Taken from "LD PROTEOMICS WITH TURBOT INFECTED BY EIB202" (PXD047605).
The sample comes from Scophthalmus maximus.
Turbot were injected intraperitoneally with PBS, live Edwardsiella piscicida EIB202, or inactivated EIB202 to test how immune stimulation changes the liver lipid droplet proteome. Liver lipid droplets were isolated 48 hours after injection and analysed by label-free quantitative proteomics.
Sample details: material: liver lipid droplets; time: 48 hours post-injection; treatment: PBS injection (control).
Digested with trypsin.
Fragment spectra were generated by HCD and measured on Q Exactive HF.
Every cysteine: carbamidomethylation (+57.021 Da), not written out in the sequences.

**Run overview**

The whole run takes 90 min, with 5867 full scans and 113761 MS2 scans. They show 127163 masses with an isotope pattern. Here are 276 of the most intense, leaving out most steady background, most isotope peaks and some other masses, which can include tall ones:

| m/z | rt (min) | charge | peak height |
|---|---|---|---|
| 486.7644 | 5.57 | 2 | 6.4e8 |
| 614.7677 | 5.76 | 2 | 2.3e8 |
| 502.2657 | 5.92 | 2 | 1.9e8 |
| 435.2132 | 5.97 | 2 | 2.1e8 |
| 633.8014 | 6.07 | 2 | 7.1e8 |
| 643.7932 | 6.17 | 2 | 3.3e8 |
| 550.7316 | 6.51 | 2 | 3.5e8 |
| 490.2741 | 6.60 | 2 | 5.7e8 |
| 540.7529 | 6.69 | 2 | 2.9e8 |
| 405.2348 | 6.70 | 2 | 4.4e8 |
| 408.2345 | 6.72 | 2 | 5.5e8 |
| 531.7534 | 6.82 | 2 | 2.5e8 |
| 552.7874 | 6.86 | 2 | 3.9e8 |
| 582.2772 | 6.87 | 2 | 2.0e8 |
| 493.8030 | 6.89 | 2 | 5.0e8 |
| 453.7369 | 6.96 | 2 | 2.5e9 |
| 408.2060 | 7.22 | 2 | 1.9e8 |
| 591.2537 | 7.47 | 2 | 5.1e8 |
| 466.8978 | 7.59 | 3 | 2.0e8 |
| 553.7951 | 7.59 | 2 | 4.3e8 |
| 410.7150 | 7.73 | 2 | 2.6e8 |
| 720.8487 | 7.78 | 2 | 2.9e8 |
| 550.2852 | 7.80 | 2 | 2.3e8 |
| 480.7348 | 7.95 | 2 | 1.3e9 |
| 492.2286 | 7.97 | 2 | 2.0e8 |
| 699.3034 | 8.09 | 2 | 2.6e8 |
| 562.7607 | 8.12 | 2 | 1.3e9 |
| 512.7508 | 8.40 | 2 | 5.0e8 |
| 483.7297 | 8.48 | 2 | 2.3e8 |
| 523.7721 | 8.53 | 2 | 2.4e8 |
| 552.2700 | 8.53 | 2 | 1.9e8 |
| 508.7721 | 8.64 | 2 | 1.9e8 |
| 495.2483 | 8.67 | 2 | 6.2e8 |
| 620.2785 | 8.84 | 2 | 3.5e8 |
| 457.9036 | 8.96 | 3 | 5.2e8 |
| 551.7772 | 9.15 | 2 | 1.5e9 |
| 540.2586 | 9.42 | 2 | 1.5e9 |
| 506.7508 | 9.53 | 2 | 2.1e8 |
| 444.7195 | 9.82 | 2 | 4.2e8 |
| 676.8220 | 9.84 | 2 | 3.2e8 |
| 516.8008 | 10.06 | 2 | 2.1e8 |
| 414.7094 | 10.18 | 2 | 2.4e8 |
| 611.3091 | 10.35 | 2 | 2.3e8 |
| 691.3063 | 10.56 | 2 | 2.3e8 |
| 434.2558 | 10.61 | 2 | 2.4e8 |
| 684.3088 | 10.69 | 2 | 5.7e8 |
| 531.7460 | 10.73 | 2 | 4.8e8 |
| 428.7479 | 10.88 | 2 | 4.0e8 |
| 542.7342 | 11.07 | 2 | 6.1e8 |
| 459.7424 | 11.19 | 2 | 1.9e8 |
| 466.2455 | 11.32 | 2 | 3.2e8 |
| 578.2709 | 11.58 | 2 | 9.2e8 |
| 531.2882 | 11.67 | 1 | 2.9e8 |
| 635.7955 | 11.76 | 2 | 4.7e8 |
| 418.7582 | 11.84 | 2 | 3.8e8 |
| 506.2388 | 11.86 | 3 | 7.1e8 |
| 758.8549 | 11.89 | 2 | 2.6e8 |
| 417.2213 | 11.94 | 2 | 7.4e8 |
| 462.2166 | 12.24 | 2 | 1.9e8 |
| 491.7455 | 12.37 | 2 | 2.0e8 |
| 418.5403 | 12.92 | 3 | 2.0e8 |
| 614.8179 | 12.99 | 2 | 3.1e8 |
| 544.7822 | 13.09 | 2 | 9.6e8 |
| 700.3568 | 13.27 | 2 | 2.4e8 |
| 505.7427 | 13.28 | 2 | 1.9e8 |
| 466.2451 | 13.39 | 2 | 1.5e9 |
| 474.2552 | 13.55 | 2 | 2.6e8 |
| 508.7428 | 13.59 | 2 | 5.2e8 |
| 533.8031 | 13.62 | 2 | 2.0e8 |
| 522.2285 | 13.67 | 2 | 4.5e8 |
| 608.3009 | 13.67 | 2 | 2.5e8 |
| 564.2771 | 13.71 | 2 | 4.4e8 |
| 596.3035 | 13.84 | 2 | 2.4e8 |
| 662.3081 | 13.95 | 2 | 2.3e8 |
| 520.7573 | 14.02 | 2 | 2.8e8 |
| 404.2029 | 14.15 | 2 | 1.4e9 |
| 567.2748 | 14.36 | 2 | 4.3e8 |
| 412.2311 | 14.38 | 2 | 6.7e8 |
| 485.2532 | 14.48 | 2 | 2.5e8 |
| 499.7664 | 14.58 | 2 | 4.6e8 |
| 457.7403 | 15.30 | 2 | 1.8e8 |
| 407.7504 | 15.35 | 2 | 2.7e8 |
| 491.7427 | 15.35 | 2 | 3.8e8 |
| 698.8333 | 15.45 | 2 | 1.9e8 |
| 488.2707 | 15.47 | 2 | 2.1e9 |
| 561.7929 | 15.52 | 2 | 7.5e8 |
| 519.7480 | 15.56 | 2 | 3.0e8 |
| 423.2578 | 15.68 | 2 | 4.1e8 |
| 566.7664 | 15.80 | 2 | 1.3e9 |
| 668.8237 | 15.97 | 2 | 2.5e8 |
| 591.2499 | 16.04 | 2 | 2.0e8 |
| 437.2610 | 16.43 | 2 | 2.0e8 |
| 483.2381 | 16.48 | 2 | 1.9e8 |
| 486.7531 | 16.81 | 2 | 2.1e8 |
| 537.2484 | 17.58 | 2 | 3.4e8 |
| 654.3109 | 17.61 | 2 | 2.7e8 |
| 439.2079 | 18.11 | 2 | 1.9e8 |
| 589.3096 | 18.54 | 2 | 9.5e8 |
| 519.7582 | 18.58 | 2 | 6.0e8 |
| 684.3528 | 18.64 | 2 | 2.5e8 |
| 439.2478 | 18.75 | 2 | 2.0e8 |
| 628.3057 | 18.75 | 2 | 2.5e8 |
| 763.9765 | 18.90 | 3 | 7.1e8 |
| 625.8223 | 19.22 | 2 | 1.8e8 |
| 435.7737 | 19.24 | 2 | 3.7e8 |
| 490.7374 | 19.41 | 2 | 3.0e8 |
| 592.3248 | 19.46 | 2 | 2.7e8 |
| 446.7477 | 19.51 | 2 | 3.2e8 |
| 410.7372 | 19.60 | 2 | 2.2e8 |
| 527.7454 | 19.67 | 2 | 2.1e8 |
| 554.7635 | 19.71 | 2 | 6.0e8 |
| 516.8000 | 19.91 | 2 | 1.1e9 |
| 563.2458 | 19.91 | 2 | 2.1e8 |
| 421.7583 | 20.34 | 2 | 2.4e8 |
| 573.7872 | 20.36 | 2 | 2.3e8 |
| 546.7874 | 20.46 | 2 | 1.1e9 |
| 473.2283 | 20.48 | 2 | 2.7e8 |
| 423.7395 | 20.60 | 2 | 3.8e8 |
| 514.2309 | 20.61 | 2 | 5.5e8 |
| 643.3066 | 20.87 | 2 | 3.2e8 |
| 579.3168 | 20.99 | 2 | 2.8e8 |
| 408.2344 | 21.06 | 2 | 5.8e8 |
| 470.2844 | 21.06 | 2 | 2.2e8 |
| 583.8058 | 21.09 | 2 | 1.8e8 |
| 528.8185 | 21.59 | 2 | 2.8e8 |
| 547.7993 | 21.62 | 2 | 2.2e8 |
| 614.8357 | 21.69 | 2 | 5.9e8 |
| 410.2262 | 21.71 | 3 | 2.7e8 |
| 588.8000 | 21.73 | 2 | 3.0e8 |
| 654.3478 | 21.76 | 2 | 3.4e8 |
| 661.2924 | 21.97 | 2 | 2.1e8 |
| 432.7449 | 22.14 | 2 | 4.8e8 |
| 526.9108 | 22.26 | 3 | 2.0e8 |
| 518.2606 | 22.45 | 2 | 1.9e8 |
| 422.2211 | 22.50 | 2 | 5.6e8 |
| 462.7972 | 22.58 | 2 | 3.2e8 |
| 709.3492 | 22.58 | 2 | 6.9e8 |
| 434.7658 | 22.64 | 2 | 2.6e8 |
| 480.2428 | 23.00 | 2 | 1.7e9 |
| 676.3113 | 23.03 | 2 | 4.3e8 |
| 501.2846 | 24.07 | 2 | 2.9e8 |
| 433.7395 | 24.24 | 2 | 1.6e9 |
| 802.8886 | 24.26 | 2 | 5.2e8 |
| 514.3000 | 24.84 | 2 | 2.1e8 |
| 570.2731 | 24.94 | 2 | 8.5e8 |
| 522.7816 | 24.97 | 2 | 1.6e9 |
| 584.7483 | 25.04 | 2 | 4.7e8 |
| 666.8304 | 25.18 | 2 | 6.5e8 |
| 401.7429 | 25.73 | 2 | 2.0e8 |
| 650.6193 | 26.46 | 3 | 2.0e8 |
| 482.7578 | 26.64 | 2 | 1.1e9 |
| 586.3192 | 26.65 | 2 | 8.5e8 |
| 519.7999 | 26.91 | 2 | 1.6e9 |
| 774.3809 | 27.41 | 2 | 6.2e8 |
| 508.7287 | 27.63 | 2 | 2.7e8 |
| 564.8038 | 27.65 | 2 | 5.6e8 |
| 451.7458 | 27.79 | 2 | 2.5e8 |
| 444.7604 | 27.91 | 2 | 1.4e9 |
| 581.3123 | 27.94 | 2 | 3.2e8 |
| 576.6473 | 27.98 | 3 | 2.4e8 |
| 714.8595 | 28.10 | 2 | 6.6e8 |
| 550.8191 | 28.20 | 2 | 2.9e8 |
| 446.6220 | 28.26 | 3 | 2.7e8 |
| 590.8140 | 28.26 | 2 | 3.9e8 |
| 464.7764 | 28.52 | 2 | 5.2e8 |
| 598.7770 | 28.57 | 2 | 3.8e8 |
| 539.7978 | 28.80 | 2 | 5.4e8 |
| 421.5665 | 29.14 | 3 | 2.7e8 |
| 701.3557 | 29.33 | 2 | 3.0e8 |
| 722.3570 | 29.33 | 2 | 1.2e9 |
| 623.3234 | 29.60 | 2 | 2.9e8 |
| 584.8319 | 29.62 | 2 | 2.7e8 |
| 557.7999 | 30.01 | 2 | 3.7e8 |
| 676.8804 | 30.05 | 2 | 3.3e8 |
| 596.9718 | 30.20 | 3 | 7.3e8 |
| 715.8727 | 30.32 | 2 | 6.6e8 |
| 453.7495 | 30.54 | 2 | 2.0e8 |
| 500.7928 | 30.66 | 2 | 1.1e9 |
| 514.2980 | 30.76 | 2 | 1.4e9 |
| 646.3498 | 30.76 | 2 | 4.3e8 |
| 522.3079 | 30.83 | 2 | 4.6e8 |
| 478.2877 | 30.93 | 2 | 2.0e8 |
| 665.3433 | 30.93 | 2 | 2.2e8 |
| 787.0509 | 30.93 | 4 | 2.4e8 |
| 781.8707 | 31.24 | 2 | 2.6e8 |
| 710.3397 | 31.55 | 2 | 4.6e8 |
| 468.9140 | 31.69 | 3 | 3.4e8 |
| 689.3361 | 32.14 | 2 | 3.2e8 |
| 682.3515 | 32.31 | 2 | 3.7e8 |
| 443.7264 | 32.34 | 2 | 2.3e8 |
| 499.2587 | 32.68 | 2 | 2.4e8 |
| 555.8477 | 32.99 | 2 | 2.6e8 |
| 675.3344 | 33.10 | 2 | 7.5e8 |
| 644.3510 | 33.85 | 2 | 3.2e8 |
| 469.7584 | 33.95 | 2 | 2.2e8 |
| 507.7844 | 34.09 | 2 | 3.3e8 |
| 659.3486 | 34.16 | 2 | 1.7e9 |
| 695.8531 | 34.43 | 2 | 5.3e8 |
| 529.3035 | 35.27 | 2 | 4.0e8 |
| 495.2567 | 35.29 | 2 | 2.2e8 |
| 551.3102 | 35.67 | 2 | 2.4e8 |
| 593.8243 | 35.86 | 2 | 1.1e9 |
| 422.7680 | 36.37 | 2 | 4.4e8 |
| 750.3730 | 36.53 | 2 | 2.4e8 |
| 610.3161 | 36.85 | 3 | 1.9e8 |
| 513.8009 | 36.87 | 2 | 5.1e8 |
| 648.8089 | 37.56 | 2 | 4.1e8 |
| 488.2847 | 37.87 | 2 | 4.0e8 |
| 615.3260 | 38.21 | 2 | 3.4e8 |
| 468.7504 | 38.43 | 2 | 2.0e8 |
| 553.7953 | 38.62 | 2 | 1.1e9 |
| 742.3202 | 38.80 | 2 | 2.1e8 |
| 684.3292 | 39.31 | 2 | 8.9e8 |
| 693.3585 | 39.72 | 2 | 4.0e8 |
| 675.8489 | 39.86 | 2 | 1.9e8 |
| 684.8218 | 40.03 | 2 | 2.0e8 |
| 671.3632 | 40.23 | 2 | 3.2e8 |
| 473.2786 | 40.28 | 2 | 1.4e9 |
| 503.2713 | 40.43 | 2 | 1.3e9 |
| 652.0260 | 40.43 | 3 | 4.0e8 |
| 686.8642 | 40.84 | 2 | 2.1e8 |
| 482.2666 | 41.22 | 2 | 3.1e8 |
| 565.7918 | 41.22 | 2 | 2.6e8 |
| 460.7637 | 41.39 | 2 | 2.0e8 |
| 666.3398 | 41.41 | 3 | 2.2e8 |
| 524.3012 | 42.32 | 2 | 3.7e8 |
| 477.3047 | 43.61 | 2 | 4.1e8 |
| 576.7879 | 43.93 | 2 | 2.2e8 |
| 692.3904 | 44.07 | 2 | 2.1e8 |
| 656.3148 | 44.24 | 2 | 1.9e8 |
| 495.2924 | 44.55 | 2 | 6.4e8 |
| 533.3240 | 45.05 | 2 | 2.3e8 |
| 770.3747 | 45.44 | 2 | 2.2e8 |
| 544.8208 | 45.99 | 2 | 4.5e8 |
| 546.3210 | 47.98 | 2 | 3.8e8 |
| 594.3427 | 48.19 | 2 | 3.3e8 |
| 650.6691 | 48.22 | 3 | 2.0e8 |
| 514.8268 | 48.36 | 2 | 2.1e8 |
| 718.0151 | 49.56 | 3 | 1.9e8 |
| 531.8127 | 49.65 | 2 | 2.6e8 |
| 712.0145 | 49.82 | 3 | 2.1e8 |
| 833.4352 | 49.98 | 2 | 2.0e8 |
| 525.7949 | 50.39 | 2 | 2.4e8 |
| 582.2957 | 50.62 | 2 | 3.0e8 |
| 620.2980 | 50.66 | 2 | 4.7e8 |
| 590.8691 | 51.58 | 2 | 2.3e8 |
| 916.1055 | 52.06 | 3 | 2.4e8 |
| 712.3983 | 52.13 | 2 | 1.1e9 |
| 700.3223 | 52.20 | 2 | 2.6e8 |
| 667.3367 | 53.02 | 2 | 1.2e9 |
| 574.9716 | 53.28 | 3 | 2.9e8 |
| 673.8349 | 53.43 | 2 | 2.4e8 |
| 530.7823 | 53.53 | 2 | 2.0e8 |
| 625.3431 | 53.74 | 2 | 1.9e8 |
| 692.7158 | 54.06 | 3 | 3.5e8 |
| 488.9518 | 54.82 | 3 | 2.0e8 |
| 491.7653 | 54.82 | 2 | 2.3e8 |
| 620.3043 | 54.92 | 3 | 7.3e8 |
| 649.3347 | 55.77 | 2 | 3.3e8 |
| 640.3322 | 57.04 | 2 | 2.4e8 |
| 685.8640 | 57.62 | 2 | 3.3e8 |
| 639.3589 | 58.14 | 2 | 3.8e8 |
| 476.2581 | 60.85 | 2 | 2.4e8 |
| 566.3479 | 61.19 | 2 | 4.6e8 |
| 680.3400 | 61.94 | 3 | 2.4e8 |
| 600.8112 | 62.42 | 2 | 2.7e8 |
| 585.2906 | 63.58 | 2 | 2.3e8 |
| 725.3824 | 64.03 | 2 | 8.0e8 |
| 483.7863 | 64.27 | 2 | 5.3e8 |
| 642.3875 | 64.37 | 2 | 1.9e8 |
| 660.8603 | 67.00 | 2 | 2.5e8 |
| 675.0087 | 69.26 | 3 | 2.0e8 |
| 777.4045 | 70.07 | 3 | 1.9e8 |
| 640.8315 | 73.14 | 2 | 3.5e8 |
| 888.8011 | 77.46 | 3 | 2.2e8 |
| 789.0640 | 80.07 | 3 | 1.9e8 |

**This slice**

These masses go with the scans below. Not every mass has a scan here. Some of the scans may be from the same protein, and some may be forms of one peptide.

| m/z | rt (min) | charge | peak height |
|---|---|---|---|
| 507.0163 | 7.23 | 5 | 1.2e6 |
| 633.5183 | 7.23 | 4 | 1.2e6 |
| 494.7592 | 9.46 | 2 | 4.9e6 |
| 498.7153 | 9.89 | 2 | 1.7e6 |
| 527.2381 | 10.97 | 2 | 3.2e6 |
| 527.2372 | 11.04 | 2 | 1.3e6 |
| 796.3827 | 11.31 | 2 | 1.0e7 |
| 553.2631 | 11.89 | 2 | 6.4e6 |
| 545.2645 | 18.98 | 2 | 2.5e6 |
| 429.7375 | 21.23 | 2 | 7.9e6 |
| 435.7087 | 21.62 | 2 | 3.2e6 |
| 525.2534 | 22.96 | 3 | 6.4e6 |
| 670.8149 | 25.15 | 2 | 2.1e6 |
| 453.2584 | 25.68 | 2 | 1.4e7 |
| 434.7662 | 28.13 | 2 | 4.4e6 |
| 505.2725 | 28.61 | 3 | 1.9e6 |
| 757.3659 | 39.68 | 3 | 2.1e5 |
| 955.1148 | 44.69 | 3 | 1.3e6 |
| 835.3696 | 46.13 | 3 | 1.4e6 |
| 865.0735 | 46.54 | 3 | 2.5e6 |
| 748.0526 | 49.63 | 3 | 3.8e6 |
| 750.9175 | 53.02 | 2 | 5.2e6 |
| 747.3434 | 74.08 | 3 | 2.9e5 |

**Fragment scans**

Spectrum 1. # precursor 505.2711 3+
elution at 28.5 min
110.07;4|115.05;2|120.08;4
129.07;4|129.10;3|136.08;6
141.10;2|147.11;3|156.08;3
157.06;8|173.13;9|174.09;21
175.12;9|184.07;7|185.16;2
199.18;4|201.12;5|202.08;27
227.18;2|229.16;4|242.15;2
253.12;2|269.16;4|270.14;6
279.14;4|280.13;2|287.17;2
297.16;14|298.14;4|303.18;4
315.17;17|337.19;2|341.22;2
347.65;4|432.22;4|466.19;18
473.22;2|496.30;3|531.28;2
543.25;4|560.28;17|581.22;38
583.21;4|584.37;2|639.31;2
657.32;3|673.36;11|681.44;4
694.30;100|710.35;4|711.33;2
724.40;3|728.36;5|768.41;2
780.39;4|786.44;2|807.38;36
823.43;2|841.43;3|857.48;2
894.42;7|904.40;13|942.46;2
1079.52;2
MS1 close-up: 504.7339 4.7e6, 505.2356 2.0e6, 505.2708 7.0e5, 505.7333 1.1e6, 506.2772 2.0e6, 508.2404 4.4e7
Peak assignments:
175.12: y1
303.18: y2
432.22: y3
560.28: y4
673.36: y5
337.19: y5^2
786.44: y6
857.48: y7
242.15: b2
657.32: b6
728.36: b7
543.25: y4-NH3
639.31: b6-H2O
710.35: b7-H2O
711.33: b7-NH3
823.43: b8-H2O
Likeliest peptide: QIQSAEALIQEQR
Match probability: 0.99
Source protein: DnaJ homolog subfamily C member 3 (dnajc3a, A0A2U9C990)
Probable second peptide in the scan: NSILDCMR, charge 2, m/z 504.73; its peaks: b2 202.08, b3 315.17, y3 466.19, y4 581.22, y5 694.30, y6 807.38, y7 894.42

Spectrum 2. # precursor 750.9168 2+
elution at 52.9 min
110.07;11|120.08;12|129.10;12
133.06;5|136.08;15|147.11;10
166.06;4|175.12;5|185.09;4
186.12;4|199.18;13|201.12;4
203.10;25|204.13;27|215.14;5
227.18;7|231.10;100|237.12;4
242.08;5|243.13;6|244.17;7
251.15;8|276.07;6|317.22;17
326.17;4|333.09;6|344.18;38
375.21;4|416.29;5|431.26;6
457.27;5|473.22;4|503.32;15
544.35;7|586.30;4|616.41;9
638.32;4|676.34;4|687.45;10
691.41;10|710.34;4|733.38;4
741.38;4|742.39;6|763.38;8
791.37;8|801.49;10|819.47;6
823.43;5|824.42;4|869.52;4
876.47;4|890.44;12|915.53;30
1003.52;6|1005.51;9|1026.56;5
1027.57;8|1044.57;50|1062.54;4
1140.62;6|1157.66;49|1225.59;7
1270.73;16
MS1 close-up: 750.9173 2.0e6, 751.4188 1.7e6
Peak assignments:
147.11: y1
204.13: y2
317.22: y3
416.29: y4
503.32: y5
616.41: y6
687.45: y7
801.49: y8
915.53: y9
1044.57: y10
1157.66: y11
1270.73: y12
231.10: b2
344.18: b3
457.27: b4
586.30: b5
129.10: y1-H2O
186.12: y2-H2O
1026.56: y10-H2O
1140.62: y11-NH3
326.17: b3-H2O
203.10: a2
199.18: internal-IL-CO
201.12: internal-LS
215.14: internal-EI-CO
227.18: internal-IL
243.13: internal-EI
Likeliest peptide: TEILENNALSVLGK
Match probability: 0.99
Source protein: Protein HTATIP2 (F2P81_004133, A0A2U9BB52)

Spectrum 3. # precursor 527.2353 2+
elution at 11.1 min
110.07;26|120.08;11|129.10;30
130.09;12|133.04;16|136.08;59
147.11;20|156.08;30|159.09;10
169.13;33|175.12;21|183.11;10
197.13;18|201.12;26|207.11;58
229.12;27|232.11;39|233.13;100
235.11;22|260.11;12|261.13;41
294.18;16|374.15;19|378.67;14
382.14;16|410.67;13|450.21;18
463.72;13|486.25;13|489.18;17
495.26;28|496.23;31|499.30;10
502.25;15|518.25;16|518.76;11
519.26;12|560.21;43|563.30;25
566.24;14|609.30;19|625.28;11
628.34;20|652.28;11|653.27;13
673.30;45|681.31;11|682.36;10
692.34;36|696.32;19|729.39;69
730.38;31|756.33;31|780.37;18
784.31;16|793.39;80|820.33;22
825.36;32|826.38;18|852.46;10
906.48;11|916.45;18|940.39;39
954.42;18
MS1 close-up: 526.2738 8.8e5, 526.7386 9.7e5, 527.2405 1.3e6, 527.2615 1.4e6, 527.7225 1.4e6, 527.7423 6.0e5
Peak assignments:
147.11: y1
294.18: y2
625.28: y5
696.32: y6
825.36: y7
940.39: y8
229.12: b2
129.10: y1-H2O
130.09: y1-NH3
201.12: a2
120.08: immonium F
Likeliest peptide: LDEAESDFK
Match probability: 0.90
Source protein: DnaJ homolog subfamily C member 3 (dnajc3a, A0A2U9C990)

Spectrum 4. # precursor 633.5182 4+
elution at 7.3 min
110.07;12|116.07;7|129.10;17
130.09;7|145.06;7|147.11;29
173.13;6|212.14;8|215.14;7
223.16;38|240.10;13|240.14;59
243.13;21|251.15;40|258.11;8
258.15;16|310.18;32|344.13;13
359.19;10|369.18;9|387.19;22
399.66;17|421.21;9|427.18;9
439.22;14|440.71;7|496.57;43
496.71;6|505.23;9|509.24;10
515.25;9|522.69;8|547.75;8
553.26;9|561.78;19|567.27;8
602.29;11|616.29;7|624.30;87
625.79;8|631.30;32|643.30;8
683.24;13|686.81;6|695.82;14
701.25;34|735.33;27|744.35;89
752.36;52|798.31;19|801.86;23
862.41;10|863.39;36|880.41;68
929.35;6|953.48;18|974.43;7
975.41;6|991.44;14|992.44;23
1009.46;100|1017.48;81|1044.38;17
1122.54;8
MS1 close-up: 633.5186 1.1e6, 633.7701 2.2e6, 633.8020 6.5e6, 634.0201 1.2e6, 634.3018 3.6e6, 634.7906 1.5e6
Peak assignments:
631.30: y10^2
695.82: y11^2
744.35: y12^2
496.57: y12^3
801.86: y13^2
701.25: b6
798.31: b7
399.66: b7^2
929.35: b8
1044.38: b9
522.69: b9^2
515.25: y8-NH3^2
686.81: y11-H2O^2
683.24: b6-H2O
344.13: internal-DPM
110.07: immonium H
Likeliest peptide: FDHGEDPMDPESQQGHHQHFR
Match probability: 0.90
Source protein: DnaJ homolog subfamily C member 3 (dnajc3a, A0A2U9C990)
Probable second peptide in the scan: GSIEQQGQEYK, charge 2, m/z 633.80; its peaks: b2 145.06, y1 147.11, b3 258.15, y2 310.18, b4 387.19, y3 439.22, y4 567.27, y5 624.30, b6 643.30, y6 752.36, y7 880.41, y8 1009.46, y9 1122.54

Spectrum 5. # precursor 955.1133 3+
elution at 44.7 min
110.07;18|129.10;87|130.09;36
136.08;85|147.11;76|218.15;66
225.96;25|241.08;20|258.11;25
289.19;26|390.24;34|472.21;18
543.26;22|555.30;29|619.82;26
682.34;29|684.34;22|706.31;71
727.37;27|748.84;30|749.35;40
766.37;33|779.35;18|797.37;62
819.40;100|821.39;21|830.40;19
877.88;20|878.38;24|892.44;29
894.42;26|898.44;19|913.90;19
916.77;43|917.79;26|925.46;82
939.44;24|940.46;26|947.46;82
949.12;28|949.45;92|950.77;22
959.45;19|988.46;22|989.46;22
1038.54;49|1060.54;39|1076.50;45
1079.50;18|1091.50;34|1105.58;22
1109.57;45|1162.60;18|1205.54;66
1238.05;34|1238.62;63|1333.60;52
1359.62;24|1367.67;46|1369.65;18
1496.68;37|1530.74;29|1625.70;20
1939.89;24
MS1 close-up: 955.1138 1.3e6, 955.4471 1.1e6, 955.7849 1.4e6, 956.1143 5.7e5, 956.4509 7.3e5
Peak assignments:
147.11: y1
218.15: y2
289.19: y3
390.24: y4
682.34: y6
797.37: y7
925.46: y8
1038.54: y9
1109.57: y10
555.30: y10^2
1238.62: y11
619.82: y11^2
1367.67: y12
684.34: y12^2
1530.74: y13
894.42: y15^2
1079.50: y18^2
916.77: y23^3
472.21: b4
543.26: b5
706.31: b6
819.40: b7
947.46: b8
1076.50: b9
1205.54: b10
1333.60: b11
1496.68: b12
748.84: b12^2
1625.70: b13
877.88: b14^2
1091.50: b18^2
129.10: y1-H2O
130.09: y1-NH3
779.35: y7-H2O
821.39: y14-NH3^2
949.12: precursor-H2O^3
949.45: precursor-NH3^3
258.11: internal-QE
136.08: immonium Y
749.35: b12^2 M+1
878.38: b14^2 M+1
Likeliest peptide: DRAEAYIQEEQYEEAIKDYETAAK
Match probability: 0.99
Source protein: DnaJ homolog subfamily C member 3 (dnajc3a, A0A2U9C990)

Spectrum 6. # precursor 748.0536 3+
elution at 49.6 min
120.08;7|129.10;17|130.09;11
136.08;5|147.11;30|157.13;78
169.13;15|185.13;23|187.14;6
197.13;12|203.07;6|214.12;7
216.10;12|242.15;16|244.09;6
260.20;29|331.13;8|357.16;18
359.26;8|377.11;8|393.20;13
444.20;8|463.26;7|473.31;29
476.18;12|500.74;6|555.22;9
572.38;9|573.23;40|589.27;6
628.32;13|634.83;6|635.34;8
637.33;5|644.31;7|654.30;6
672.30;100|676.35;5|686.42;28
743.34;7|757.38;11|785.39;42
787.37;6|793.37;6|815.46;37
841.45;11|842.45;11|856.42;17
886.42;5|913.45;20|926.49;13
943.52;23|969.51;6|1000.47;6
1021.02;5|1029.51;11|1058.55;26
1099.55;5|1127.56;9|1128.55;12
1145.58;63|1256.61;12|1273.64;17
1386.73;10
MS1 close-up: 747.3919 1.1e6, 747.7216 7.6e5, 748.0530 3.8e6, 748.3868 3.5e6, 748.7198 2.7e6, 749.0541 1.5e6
Peak assignments:
147.11: y1
260.20: y2
359.26: y3
473.31: y4
572.38: y5
686.42: y6
815.46: y7
943.52: y8
1058.55: y9
1145.58: y10
1273.64: y11
637.33: y11^2
1386.73: y12
1029.51: y18^2
185.13: b2
628.32: b6
856.42: b8
969.51: b9
129.10: y1-H2O
130.09: y1-NH3
926.49: y8-NH3
463.26: y8-H2O^2
1127.56: y10-H2O
1128.55: y10-NH3
1256.61: y11-NH3
157.13: a2
169.13: internal-PV-CO
197.13: internal-PV
203.07: internal-SD
214.12: internal-NV
216.10: internal-QS
242.15: internal-LQ
244.09: internal-DQ
331.13: internal-QSD
357.16: internal-PVC
377.11: internal-CSE
476.18: internal-VCSE
573.23: internal-PVCSE
672.30: internal-PVCSEV
Likeliest peptide: AIPVCSEVLQSDQENVNVLK
Match probability: 0.99
Source protein: DnaJ homolog subfamily C member 3 (dnajc3a, A0A2U9C990)

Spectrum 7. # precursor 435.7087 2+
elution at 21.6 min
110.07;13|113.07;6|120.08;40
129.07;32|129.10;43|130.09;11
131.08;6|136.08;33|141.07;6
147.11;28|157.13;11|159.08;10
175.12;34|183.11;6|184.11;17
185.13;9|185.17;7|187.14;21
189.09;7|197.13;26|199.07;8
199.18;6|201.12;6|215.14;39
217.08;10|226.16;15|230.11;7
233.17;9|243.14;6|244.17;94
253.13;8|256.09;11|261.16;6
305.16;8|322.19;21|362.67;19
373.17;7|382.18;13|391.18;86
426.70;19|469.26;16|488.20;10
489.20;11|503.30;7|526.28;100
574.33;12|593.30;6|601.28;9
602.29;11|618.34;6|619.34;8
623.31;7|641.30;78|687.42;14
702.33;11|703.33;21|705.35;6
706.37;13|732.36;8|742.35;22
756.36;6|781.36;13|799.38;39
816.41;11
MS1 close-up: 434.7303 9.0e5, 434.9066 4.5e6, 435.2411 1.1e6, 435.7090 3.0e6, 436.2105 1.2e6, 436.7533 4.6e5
Peak assignments:
175.12: y1
322.19: y2
469.26: y3
526.28: y4
641.30: y5
742.35: y6
799.38: y7
129.07: b2
230.11: b3
305.16: y2-NH3
362.67: y6-H2O^2
781.36: y7-H2O
391.18: y7-H2O^2
426.70: precursor-H2O^2
131.08: internal-GT-CO
141.07: internal-GT-H2O
159.08: internal-GT
189.09: internal-TD-CO
199.07: internal-TD-H2O
217.08: internal-TD
120.08: immonium F
Likeliest peptide: AGTDGFFR
Match probability: 0.99
Source protein: Protein HTATIP2 (F2P81_004133, A0A2U9BB52)

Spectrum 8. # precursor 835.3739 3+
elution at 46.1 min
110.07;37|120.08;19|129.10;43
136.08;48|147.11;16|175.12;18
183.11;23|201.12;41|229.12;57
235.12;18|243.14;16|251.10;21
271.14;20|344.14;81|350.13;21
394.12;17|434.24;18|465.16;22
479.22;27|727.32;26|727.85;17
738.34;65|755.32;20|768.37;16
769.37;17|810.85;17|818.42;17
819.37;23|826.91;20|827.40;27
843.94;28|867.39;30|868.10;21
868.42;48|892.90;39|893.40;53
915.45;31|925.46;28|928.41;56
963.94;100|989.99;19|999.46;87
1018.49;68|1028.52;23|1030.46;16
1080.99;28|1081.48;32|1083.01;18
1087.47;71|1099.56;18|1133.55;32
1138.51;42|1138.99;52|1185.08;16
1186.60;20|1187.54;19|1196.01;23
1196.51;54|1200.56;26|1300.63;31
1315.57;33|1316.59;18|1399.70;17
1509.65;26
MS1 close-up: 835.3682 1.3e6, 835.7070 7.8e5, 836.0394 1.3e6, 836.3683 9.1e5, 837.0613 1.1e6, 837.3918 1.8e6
Peak assignments:
175.12: y1
434.24: y4
1030.46: y8
1087.47: y9
1200.56: y10
1315.57: y11
1509.65: y13
755.32: y13^2
892.90: y15^2
928.41: y16^2
963.94: y17^2
999.46: y18^2
1080.99: y19^2
1138.51: y20^2
1196.01: y21^2
229.12: b2
344.14: b3
867.39: b8
819.37: b15^2
810.85: b15-NH3^2
201.12: a2
350.13: internal-DYA
394.12: internal-DDY
110.07: immonium H
120.08: immonium F
136.08: immonium Y
893.40: y15^2 M+1
1196.51: y21^2 M+1
Likeliest peptide: LDDYAAAFQGHDIGYCCLGTTR
Match probability: 0.99
Source protein: Protein HTATIP2 (F2P81_004133, A0A2U9BB52)

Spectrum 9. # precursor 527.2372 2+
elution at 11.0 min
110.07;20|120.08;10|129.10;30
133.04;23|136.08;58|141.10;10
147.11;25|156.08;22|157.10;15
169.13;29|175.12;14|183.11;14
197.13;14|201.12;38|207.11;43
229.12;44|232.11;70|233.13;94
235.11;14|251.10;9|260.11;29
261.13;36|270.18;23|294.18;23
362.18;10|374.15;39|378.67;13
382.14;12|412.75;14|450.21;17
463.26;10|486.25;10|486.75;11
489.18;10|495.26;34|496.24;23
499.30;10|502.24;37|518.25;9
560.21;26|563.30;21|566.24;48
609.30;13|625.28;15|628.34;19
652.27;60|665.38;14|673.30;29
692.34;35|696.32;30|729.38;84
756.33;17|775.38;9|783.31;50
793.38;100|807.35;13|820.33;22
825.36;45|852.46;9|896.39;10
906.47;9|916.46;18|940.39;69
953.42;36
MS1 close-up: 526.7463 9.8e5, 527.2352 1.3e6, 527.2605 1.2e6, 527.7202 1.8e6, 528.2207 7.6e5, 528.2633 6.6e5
Same precursor as scan 3 and at about the same time. Shared peaks include scan 3's b2, y1, y2, y5, y6, y7 and y8.
Peak assignments:
147.11: y1
294.18: y2
496.24: y4
625.28: y5
696.32: y6
825.36: y7
940.39: y8
229.12: b2
129.10: y1-H2O
807.35: y7-H2O
201.12: a2
120.08: immonium F
Likeliest peptide: LDEAESDFK
Match probability: 0.90
Source protein: DnaJ homolog subfamily C member 3 (dnajc3a, A0A2U9C990)

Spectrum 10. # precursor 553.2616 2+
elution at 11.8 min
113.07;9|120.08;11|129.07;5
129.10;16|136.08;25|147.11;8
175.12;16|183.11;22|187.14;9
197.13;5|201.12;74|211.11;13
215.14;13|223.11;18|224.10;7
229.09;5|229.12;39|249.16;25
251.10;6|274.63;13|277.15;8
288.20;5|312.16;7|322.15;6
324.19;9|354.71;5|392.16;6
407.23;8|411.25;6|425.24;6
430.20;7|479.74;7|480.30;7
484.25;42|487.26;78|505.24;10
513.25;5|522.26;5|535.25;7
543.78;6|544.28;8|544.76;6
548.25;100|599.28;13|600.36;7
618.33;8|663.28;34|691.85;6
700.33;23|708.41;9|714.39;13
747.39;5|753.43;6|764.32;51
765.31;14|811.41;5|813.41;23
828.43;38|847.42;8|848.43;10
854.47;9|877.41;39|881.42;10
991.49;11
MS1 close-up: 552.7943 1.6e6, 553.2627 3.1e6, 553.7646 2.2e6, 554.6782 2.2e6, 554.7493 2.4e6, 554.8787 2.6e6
Peak assignments:
175.12: y1
322.15: y2
548.25: y4
274.63: y4^2
663.28: y5
764.32: y6
877.41: y7
229.12: b2
484.25: y4-CH4SO
599.28: y5-CH4SO
700.33: y6-CH4SO
813.41: y7-CH4SO
430.20: y7-H2O^2
479.74: y8-H2O^2
211.11: b2-H2O
324.19: b3-H2O
425.24: b4-H2O
201.12: a2
187.14: internal-LT-CO
197.13: internal-LT-H2O
215.14: internal-LT
Likeliest peptide: EVLTDPEM(ox)R
Match probability: 0.99
Source protein: DnaJ homolog subfamily C member 3 (dnajc3a, A0A2U9C990)

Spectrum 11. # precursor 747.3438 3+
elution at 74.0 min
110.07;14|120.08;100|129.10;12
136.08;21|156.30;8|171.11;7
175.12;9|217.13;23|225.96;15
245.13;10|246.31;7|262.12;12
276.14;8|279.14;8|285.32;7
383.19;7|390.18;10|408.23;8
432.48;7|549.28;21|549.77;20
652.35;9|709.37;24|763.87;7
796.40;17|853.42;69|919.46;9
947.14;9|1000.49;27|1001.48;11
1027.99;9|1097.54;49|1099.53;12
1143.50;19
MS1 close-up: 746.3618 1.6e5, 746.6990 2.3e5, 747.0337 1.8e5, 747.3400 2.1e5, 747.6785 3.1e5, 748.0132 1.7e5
Peak assignments:
408.23: y3
652.35: y5
709.37: y6
796.40: y7
853.42: y8
1000.49: y9
1097.54: y10
549.28: y10^2
262.12: b3
390.18: b4
1143.50: b11
129.10: y1-H2O
763.87: y14-NH3^2
217.13: internal-PF-CO
245.13: internal-PF
276.14: internal-FQ
120.08: immonium F
136.08: immonium Y
Likeliest peptide: GGFQSGYQGFNPFGSGPFNFK
Match probability: 0.90
Source protein: DnaJ homolog subfamily C member 3 (dnajc3a, A0A2U9C990)

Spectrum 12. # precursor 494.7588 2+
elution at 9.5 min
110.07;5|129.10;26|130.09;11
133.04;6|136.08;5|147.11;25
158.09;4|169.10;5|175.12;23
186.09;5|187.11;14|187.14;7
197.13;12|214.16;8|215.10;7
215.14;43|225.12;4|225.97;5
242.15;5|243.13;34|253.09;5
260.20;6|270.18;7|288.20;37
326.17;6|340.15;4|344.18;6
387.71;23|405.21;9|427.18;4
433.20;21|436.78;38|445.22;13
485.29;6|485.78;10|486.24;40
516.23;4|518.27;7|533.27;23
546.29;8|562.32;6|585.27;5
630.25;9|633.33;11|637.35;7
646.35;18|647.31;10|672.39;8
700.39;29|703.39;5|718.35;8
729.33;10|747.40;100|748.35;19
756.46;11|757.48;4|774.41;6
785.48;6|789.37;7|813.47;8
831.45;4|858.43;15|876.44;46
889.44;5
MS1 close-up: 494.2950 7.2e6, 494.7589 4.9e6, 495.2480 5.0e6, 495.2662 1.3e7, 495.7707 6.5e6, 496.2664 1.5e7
Peak assignments:
147.11: y1
260.20: y2
637.35: y5
774.41: y6
387.71: y6^2
889.44: y7
445.22: y7^2
215.10: b2
630.25: b5
729.33: b6
129.10: y1-H2O
130.09: y1-NH3
187.11: a2
486.24: precursor-NH3^2
110.07: immonium H
136.08: immonium Y
Likeliest peptide: VDHDYVLK
Match probability: 0.99
Source protein: Protein HTATIP2 (F2P81_004133, A0A2U9BB52)
Probable second peptide in the scan: IETLQTER, charge 2, m/z 495.27; its peaks: y1 175.12, b2 243.13, b3 344.18, y3 405.21, y4 533.27, y5 646.35, y6 747.40, y7 876.44

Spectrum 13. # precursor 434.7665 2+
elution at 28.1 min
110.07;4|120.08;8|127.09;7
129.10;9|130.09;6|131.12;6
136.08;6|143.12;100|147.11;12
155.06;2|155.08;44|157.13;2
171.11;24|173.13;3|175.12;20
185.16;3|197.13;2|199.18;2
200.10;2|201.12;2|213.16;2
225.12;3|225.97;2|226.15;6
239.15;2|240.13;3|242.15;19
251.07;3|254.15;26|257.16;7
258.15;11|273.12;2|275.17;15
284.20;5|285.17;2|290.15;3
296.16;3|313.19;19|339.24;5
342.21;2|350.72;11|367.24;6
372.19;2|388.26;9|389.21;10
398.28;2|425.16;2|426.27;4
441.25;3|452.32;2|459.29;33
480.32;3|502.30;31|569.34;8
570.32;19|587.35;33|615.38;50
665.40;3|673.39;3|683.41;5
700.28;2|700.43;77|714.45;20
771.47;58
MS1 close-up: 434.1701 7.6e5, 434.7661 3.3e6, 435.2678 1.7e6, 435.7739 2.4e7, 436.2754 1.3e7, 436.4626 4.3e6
Peak assignments:
175.12: y1
290.15: y2
389.21: y3
502.30: y4
615.38: y5
714.45: y6
771.47: y7
155.08: b2
254.15: b3
367.24: b4
480.32: b5
273.12: y2-NH3
372.19: y3-NH3
127.09: a2
226.15: a3
339.24: a4
452.32: a5
Likeliest peptide: PGVLLVDR
Match probability: 0.99
Source protein: Protein HTATIP2 (F2P81_004133, A0A2U9BB52)

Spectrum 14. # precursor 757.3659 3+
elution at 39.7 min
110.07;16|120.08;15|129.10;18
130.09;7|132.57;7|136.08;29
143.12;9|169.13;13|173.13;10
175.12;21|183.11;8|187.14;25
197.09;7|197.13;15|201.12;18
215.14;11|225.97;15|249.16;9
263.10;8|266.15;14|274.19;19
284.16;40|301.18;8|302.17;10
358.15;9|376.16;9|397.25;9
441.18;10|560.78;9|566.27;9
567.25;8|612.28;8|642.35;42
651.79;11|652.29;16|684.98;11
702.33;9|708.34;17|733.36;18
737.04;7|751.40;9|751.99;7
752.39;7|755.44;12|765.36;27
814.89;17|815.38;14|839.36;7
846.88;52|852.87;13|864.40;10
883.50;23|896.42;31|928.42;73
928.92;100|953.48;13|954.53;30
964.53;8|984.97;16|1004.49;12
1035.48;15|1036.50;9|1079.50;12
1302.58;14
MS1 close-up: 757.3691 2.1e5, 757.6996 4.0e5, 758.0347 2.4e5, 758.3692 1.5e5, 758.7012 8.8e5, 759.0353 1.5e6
Peak assignments:
175.12: y1
274.19: y2
1302.58: y11
651.79: y11^2
708.34: y12^2
765.36: y13^2
846.88: y14^2
928.42: y15^2
984.97: y16^2
1035.48: y17^2
201.12: b2
302.17: b3
814.89: y14-CH4SO^2
896.42: y15-CH4SO^2
183.11: b2-H2O
284.16: b3-H2O
397.25: b4-H2O
173.13: a2
441.18: internal-YYN
110.07: immonium H
136.08: immonium Y
652.29: y11^2 M+1
Likeliest peptide: LSTIYYNLGDHEM(ox)SLNEVR
Match probability: 0.99
Source protein: DnaJ homolog subfamily C member 3 (dnajc3a, A0A2U9C990)

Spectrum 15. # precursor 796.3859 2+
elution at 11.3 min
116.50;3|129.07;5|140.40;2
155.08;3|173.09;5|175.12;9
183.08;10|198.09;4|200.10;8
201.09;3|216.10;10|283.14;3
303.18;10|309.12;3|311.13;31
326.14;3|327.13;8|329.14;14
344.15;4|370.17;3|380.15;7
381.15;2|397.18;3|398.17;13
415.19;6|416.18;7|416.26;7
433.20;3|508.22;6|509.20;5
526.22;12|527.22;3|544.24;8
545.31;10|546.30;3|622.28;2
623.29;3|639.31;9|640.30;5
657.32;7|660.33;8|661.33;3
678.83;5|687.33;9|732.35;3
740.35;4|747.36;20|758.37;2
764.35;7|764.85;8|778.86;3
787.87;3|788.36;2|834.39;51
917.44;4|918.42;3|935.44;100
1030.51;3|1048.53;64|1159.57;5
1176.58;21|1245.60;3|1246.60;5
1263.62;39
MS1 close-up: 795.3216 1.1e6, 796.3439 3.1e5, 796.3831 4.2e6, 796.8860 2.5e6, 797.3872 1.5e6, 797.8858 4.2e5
Peak assignments:
175.12: y1
303.18: y2
416.26: y3
545.31: y4
660.33: y5
747.36: y6
834.39: y7
935.44: y8
1048.53: y9
1176.58: y10
1263.62: y11
201.09: b2
329.14: b3
416.18: b4
544.24: b5
657.32: b6
758.37: b7
917.44: y8-H2O
918.42: y8-NH3
1030.51: y9-H2O
1245.60: y11-H2O
687.33: y12-H2O^2
183.08: b2-H2O
311.13: b3-H2O
398.17: b4-H2O
526.22: b5-H2O
639.31: b6-H2O
740.35: b7-H2O
173.09: a2
787.87: precursor-NH3^2
198.09: internal-QS-H2O
200.10: internal-AQ
216.10: internal-QS
344.15: internal-QSQ
415.19: internal-AQSQ
Likeliest peptide: EAQSQLTSSDEIQR
Match probability: 0.99
Source protein: DnaJ homolog subfamily C member 3 (dnajc3a, A0A2U9C990)

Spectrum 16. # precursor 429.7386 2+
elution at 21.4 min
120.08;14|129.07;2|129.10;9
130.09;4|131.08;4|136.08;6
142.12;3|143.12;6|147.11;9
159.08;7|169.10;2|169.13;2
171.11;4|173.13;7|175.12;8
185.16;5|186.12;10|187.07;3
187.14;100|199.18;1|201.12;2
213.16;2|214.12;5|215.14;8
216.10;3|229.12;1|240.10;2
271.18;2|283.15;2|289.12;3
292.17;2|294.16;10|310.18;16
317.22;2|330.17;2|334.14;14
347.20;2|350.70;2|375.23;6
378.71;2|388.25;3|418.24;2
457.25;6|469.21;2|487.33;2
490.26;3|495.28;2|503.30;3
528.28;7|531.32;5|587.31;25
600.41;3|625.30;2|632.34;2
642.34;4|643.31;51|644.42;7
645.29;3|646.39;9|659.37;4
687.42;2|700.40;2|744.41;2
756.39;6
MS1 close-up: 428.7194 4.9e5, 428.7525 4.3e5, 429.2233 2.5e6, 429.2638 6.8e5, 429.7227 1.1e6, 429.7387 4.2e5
Peak assignments:
175.12: y1
375.23: y3
490.26: y4
587.31: y5
294.16: y5^2
700.40: y6
350.70: y6^2
159.08: b2
131.08: a2
Likeliest peptide: SALPDLSR
Match probability: 0.90
Source protein: DnaJ homolog subfamily C member 3 (dnajc3a, A0A2U9C990)

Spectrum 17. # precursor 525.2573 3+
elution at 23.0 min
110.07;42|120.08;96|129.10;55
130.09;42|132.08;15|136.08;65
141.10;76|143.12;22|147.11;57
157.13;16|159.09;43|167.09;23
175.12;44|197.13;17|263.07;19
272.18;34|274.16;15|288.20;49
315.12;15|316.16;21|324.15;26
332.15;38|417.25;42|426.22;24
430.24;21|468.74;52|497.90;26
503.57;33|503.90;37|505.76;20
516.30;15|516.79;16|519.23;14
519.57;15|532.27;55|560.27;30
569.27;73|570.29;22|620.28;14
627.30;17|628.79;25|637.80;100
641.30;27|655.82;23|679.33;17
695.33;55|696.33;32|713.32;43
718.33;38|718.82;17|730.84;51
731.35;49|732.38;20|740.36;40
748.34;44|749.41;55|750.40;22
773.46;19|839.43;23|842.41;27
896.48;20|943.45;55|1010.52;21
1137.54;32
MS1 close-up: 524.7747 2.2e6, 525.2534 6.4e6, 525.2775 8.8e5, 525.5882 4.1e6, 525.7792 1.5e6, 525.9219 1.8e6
Peak assignments: none
Likeliest peptide: unidentified

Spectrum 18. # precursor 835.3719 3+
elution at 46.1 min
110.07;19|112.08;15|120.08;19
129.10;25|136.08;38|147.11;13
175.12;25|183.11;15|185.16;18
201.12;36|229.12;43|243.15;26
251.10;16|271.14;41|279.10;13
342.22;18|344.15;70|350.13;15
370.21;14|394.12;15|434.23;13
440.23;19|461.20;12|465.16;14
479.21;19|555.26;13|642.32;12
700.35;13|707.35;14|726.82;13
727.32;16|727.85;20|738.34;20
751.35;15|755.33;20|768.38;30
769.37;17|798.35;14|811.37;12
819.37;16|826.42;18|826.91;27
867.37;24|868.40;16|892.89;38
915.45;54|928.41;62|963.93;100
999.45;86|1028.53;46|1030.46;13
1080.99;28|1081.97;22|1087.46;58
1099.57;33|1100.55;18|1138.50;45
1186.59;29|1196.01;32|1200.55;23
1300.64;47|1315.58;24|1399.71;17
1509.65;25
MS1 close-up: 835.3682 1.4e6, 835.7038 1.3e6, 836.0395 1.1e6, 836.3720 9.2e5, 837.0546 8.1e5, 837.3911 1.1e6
The same precursor as scan 8 and at about the same time. The peaks in common include that scan's y13^2, y15^2, y16^2, y17^2, y18^2, y19^2, y20^2 and y21^2.
Peak assignments:
175.12: y1
434.23: y4
707.35: y6
1030.46: y8
1087.46: y9
1200.55: y10
1315.58: y11
726.82: y12^2
1509.65: y13
755.33: y13^2
892.89: y15^2
928.41: y16^2
963.93: y17^2
999.45: y18^2
1080.99: y19^2
1138.50: y20^2
1196.01: y21^2
229.12: b2
344.15: b3
819.37: b15^2
201.12: a2
251.10: internal-DY-CO
279.10: internal-DY
350.13: internal-DYA
394.12: internal-DDY
465.16: internal-DDYA
110.07: immonium H
120.08: immonium F
136.08: immonium Y
727.32: y12^2 M+1
Likeliest peptide: LDDYAAAFQGHDIGYCCLGTTR
Match probability: 0.99
Source protein: Protein HTATIP2 (F2P81_004133, A0A2U9BB52)

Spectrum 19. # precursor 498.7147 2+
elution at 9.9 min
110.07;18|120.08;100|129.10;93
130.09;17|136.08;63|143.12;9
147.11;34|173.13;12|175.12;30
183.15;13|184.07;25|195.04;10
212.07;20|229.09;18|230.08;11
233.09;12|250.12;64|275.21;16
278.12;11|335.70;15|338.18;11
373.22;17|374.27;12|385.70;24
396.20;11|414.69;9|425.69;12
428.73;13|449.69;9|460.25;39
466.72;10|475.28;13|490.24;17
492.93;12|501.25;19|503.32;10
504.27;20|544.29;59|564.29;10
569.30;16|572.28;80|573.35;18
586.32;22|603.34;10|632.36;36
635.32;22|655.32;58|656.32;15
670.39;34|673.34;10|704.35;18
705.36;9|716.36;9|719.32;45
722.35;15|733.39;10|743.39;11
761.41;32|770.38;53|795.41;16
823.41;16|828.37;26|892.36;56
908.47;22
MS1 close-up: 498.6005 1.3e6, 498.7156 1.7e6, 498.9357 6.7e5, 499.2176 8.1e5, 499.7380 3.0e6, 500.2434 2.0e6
Peak assignments:
175.12: y1
338.18: y2
501.25: y3
572.28: y4
719.32: y5
278.12: b2
655.32: y5-CH4SO
250.12: a2
136.08: immonium Y
Likeliest peptide: NYM(ox)AYYR
Match probability: 0.99
Source protein: DnaJ homolog subfamily C member 3 (dnajc3a, A0A2U9C990)

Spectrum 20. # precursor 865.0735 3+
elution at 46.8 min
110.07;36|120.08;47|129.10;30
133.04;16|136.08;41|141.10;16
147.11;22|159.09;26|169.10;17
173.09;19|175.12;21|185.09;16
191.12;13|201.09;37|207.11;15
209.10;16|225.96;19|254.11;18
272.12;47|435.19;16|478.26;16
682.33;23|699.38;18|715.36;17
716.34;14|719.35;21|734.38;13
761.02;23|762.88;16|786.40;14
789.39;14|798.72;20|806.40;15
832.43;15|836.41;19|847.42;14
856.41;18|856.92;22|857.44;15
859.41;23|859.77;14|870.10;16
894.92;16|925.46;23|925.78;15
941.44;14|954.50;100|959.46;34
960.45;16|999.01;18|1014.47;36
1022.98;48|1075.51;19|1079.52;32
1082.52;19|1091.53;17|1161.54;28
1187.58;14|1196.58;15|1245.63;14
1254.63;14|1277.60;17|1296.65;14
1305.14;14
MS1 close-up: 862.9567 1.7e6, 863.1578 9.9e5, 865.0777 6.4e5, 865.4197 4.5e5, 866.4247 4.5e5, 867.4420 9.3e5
Peak assignments:
147.11: y1
925.46: y8
1022.98: y17^2
1079.52: y18^2
1196.58: y20^2
201.09: b2
272.12: b3
435.19: b4
129.10: y1-H2O
254.11: b3-H2O
173.09: a2
136.08: immonium Y
Likeliest peptide: AEAYIQEEQYEEAIKDYETAAK via the M+1 peak
Match probability: 0.85
Source protein: DnaJ homolog subfamily C member 3 (dnajc3a, A0A2U9C990)

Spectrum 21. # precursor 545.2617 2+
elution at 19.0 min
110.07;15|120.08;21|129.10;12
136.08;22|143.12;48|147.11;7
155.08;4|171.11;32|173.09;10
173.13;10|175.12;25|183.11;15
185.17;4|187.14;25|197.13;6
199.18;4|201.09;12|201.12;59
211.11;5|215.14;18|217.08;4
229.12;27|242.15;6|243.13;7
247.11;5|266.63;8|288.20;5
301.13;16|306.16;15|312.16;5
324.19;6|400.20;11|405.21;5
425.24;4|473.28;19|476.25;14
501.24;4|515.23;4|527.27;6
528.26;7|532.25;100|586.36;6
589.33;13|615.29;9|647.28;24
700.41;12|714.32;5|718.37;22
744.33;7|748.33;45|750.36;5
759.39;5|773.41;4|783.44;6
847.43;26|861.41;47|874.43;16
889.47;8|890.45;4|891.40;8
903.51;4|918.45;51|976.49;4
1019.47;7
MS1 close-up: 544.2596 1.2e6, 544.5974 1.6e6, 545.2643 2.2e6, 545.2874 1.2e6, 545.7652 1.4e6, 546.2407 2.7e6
Against scan 10, the neutral mass is about 16.00 Da lighter. The peaks in common include scan 10's b2 and y1. Shifted by that mass, divided by the ion's charge: scan 10's y2 to 306.16, y4 to 532.25, y4^2 to 266.63, y5 to 647.28, y6 to 748.33.
Peak assignments:
175.12: y1
306.16: y2
532.25: y4
266.63: y4^2
647.28: y5
748.33: y6
861.41: y7
229.12: b2
515.23: y4-NH3
211.11: b2-H2O
324.19: b3-H2O
425.24: b4-H2O
201.12: a2
Likeliest peptide: EVLTDPEMR
Match probability: 0.90
Source protein: DnaJ homolog subfamily C member 3 (dnajc3a, A0A2U9C990)

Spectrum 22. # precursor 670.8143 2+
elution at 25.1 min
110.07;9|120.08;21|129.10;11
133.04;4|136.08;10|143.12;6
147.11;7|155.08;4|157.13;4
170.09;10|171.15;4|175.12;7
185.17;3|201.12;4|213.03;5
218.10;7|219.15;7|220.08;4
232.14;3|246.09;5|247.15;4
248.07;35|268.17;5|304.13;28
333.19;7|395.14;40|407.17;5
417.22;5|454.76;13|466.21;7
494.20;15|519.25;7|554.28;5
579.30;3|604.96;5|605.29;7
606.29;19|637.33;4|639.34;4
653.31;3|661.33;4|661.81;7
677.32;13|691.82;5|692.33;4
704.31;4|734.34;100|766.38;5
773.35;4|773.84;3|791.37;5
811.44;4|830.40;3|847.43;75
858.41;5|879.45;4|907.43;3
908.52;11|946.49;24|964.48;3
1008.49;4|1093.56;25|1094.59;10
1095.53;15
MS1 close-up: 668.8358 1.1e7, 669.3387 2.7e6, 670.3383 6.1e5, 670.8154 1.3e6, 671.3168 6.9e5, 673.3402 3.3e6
Peak assignments:
175.12: y1
232.14: y2
333.19: y3
519.25: y5
606.29: y6
677.32: y7
734.34: y8
847.43: y9
946.49: y10
1093.56: y11
248.07: b2
395.14: b3
494.20: b4
830.40: y9-NH3
220.08: a2
466.21: a4
661.81: precursor-H2O^2
219.15: internal-FV-CO
247.15: internal-FV
407.17: internal-CFV
120.08: immonium F
133.04: immonium C(cam)
Likeliest peptide: SCFVLGASGETGR
Match probability: 0.99
Source protein: Protein HTATIP2 (F2P81_004133, A0A2U9BB52)

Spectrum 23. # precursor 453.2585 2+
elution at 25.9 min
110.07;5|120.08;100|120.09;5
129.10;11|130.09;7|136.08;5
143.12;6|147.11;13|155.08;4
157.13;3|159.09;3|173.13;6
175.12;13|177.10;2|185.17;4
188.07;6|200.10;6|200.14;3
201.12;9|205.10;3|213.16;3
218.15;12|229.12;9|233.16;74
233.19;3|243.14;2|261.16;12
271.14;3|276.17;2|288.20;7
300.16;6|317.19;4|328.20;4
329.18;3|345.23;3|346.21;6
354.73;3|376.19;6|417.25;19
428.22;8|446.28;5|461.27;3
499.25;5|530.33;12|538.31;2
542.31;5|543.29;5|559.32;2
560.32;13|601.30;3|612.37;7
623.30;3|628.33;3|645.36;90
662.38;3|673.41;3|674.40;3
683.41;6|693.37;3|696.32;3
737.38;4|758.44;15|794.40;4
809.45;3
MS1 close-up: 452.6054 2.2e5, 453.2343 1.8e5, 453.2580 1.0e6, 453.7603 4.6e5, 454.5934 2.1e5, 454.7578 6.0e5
Peak assignments:
147.11: y1
218.15: y2
346.21: y3
417.25: y4
530.33: y5
645.36: y6
758.44: y7
261.16: b2
376.19: b3
560.32: b5
129.10: y1-H2O
130.09: y1-NH3
200.14: y2-H2O
201.12: y2-NH3
328.20: y3-H2O
329.18: y3-NH3
628.33: y6-NH3
233.16: a2
200.10: internal-AQ
229.12: internal-ID
271.14: internal-AQA
300.16: internal-DIA
428.22: internal-DIAQ
120.08: immonium F
Likeliest peptide: FIDIAQAK
Match probability: 0.99
Source protein: DnaJ homolog subfamily C member 3 (dnajc3a, A0A2U9C990)

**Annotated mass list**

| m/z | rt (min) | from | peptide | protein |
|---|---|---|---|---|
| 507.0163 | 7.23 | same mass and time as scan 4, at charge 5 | FDHGEDPMDPESQQGHHQHFR | dnajc3a |
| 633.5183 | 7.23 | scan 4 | FDHGEDPMDPESQQGHHQHFR | dnajc3a |
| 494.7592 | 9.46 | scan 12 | VDHDYVLK | Protein HTATIP2 (A0A2U9BB52) |
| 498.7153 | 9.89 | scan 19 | NYM(ox)AYYR | dnajc3a |
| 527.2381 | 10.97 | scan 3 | LDEAESDFK | dnajc3a |
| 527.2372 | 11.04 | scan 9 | LDEAESDFK | dnajc3a |
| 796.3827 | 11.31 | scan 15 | EAQSQLTSSDEIQR | dnajc3a |
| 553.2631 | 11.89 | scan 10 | EVLTDPEM(ox)R | dnajc3a |
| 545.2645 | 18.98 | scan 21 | EVLTDPEMR | dnajc3a |
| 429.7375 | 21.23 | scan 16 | SALPDLSR | dnajc3a |
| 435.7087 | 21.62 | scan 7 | AGTDGFFR | Protein HTATIP2 (A0A2U9BB52) |
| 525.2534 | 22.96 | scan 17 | no label | - |
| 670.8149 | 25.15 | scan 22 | SCFVLGASGETGR | Protein HTATIP2 (A0A2U9BB52) |
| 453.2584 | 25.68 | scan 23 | FIDIAQAK | dnajc3a |
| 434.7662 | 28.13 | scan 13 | PGVLLVDR | Protein HTATIP2 (A0A2U9BB52) |
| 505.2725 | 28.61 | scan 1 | QIQSAEALIQEQR | dnajc3a |
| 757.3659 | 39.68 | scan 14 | LSTIYYNLGDHEM(ox)SLNEVR | dnajc3a |
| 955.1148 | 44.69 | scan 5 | DRAEAYIQEEQYEEAIKDYETAAK | dnajc3a |
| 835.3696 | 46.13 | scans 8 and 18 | LDDYAAAFQGHDIGYCCLGTTR | Protein HTATIP2 (A0A2U9BB52) |
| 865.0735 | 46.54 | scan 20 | AEAYIQEEQYEEAIKDYETAAK via the M+1 peak | dnajc3a |
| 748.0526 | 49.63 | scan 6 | AIPVCSEVLQSDQENVNVLK | dnajc3a |
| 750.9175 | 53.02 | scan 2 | TEILENNALSVLGK | Protein HTATIP2 (A0A2U9BB52) |
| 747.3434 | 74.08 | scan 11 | GGFQSGYQGFNPFGSGPFNFK | dnajc3a |

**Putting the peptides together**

- Scans 1, 3, 4, 5, 6, 9, 10, 11, 14, 15, 16, 19, 20, 21 and 23: 13 peptides of DnaJ homolog subfamily C member 3 (dnajc3a, A0A2U9C990). These scans cover residues 70-76, 89-96, 121-129, 143-156, 228-246, 271-283, 325-368, 439-455 and 458-499 of its 503 residues.
- Scans 2, 7, 8, 12, 13, 18 and 22: 6 peptides of Protein HTATIP2 (F2P81_004133, A0A2U9BB52). These scans cover residues 62-74, 117-138, 141-156, 209-216 and 264-277 of its 281 residues.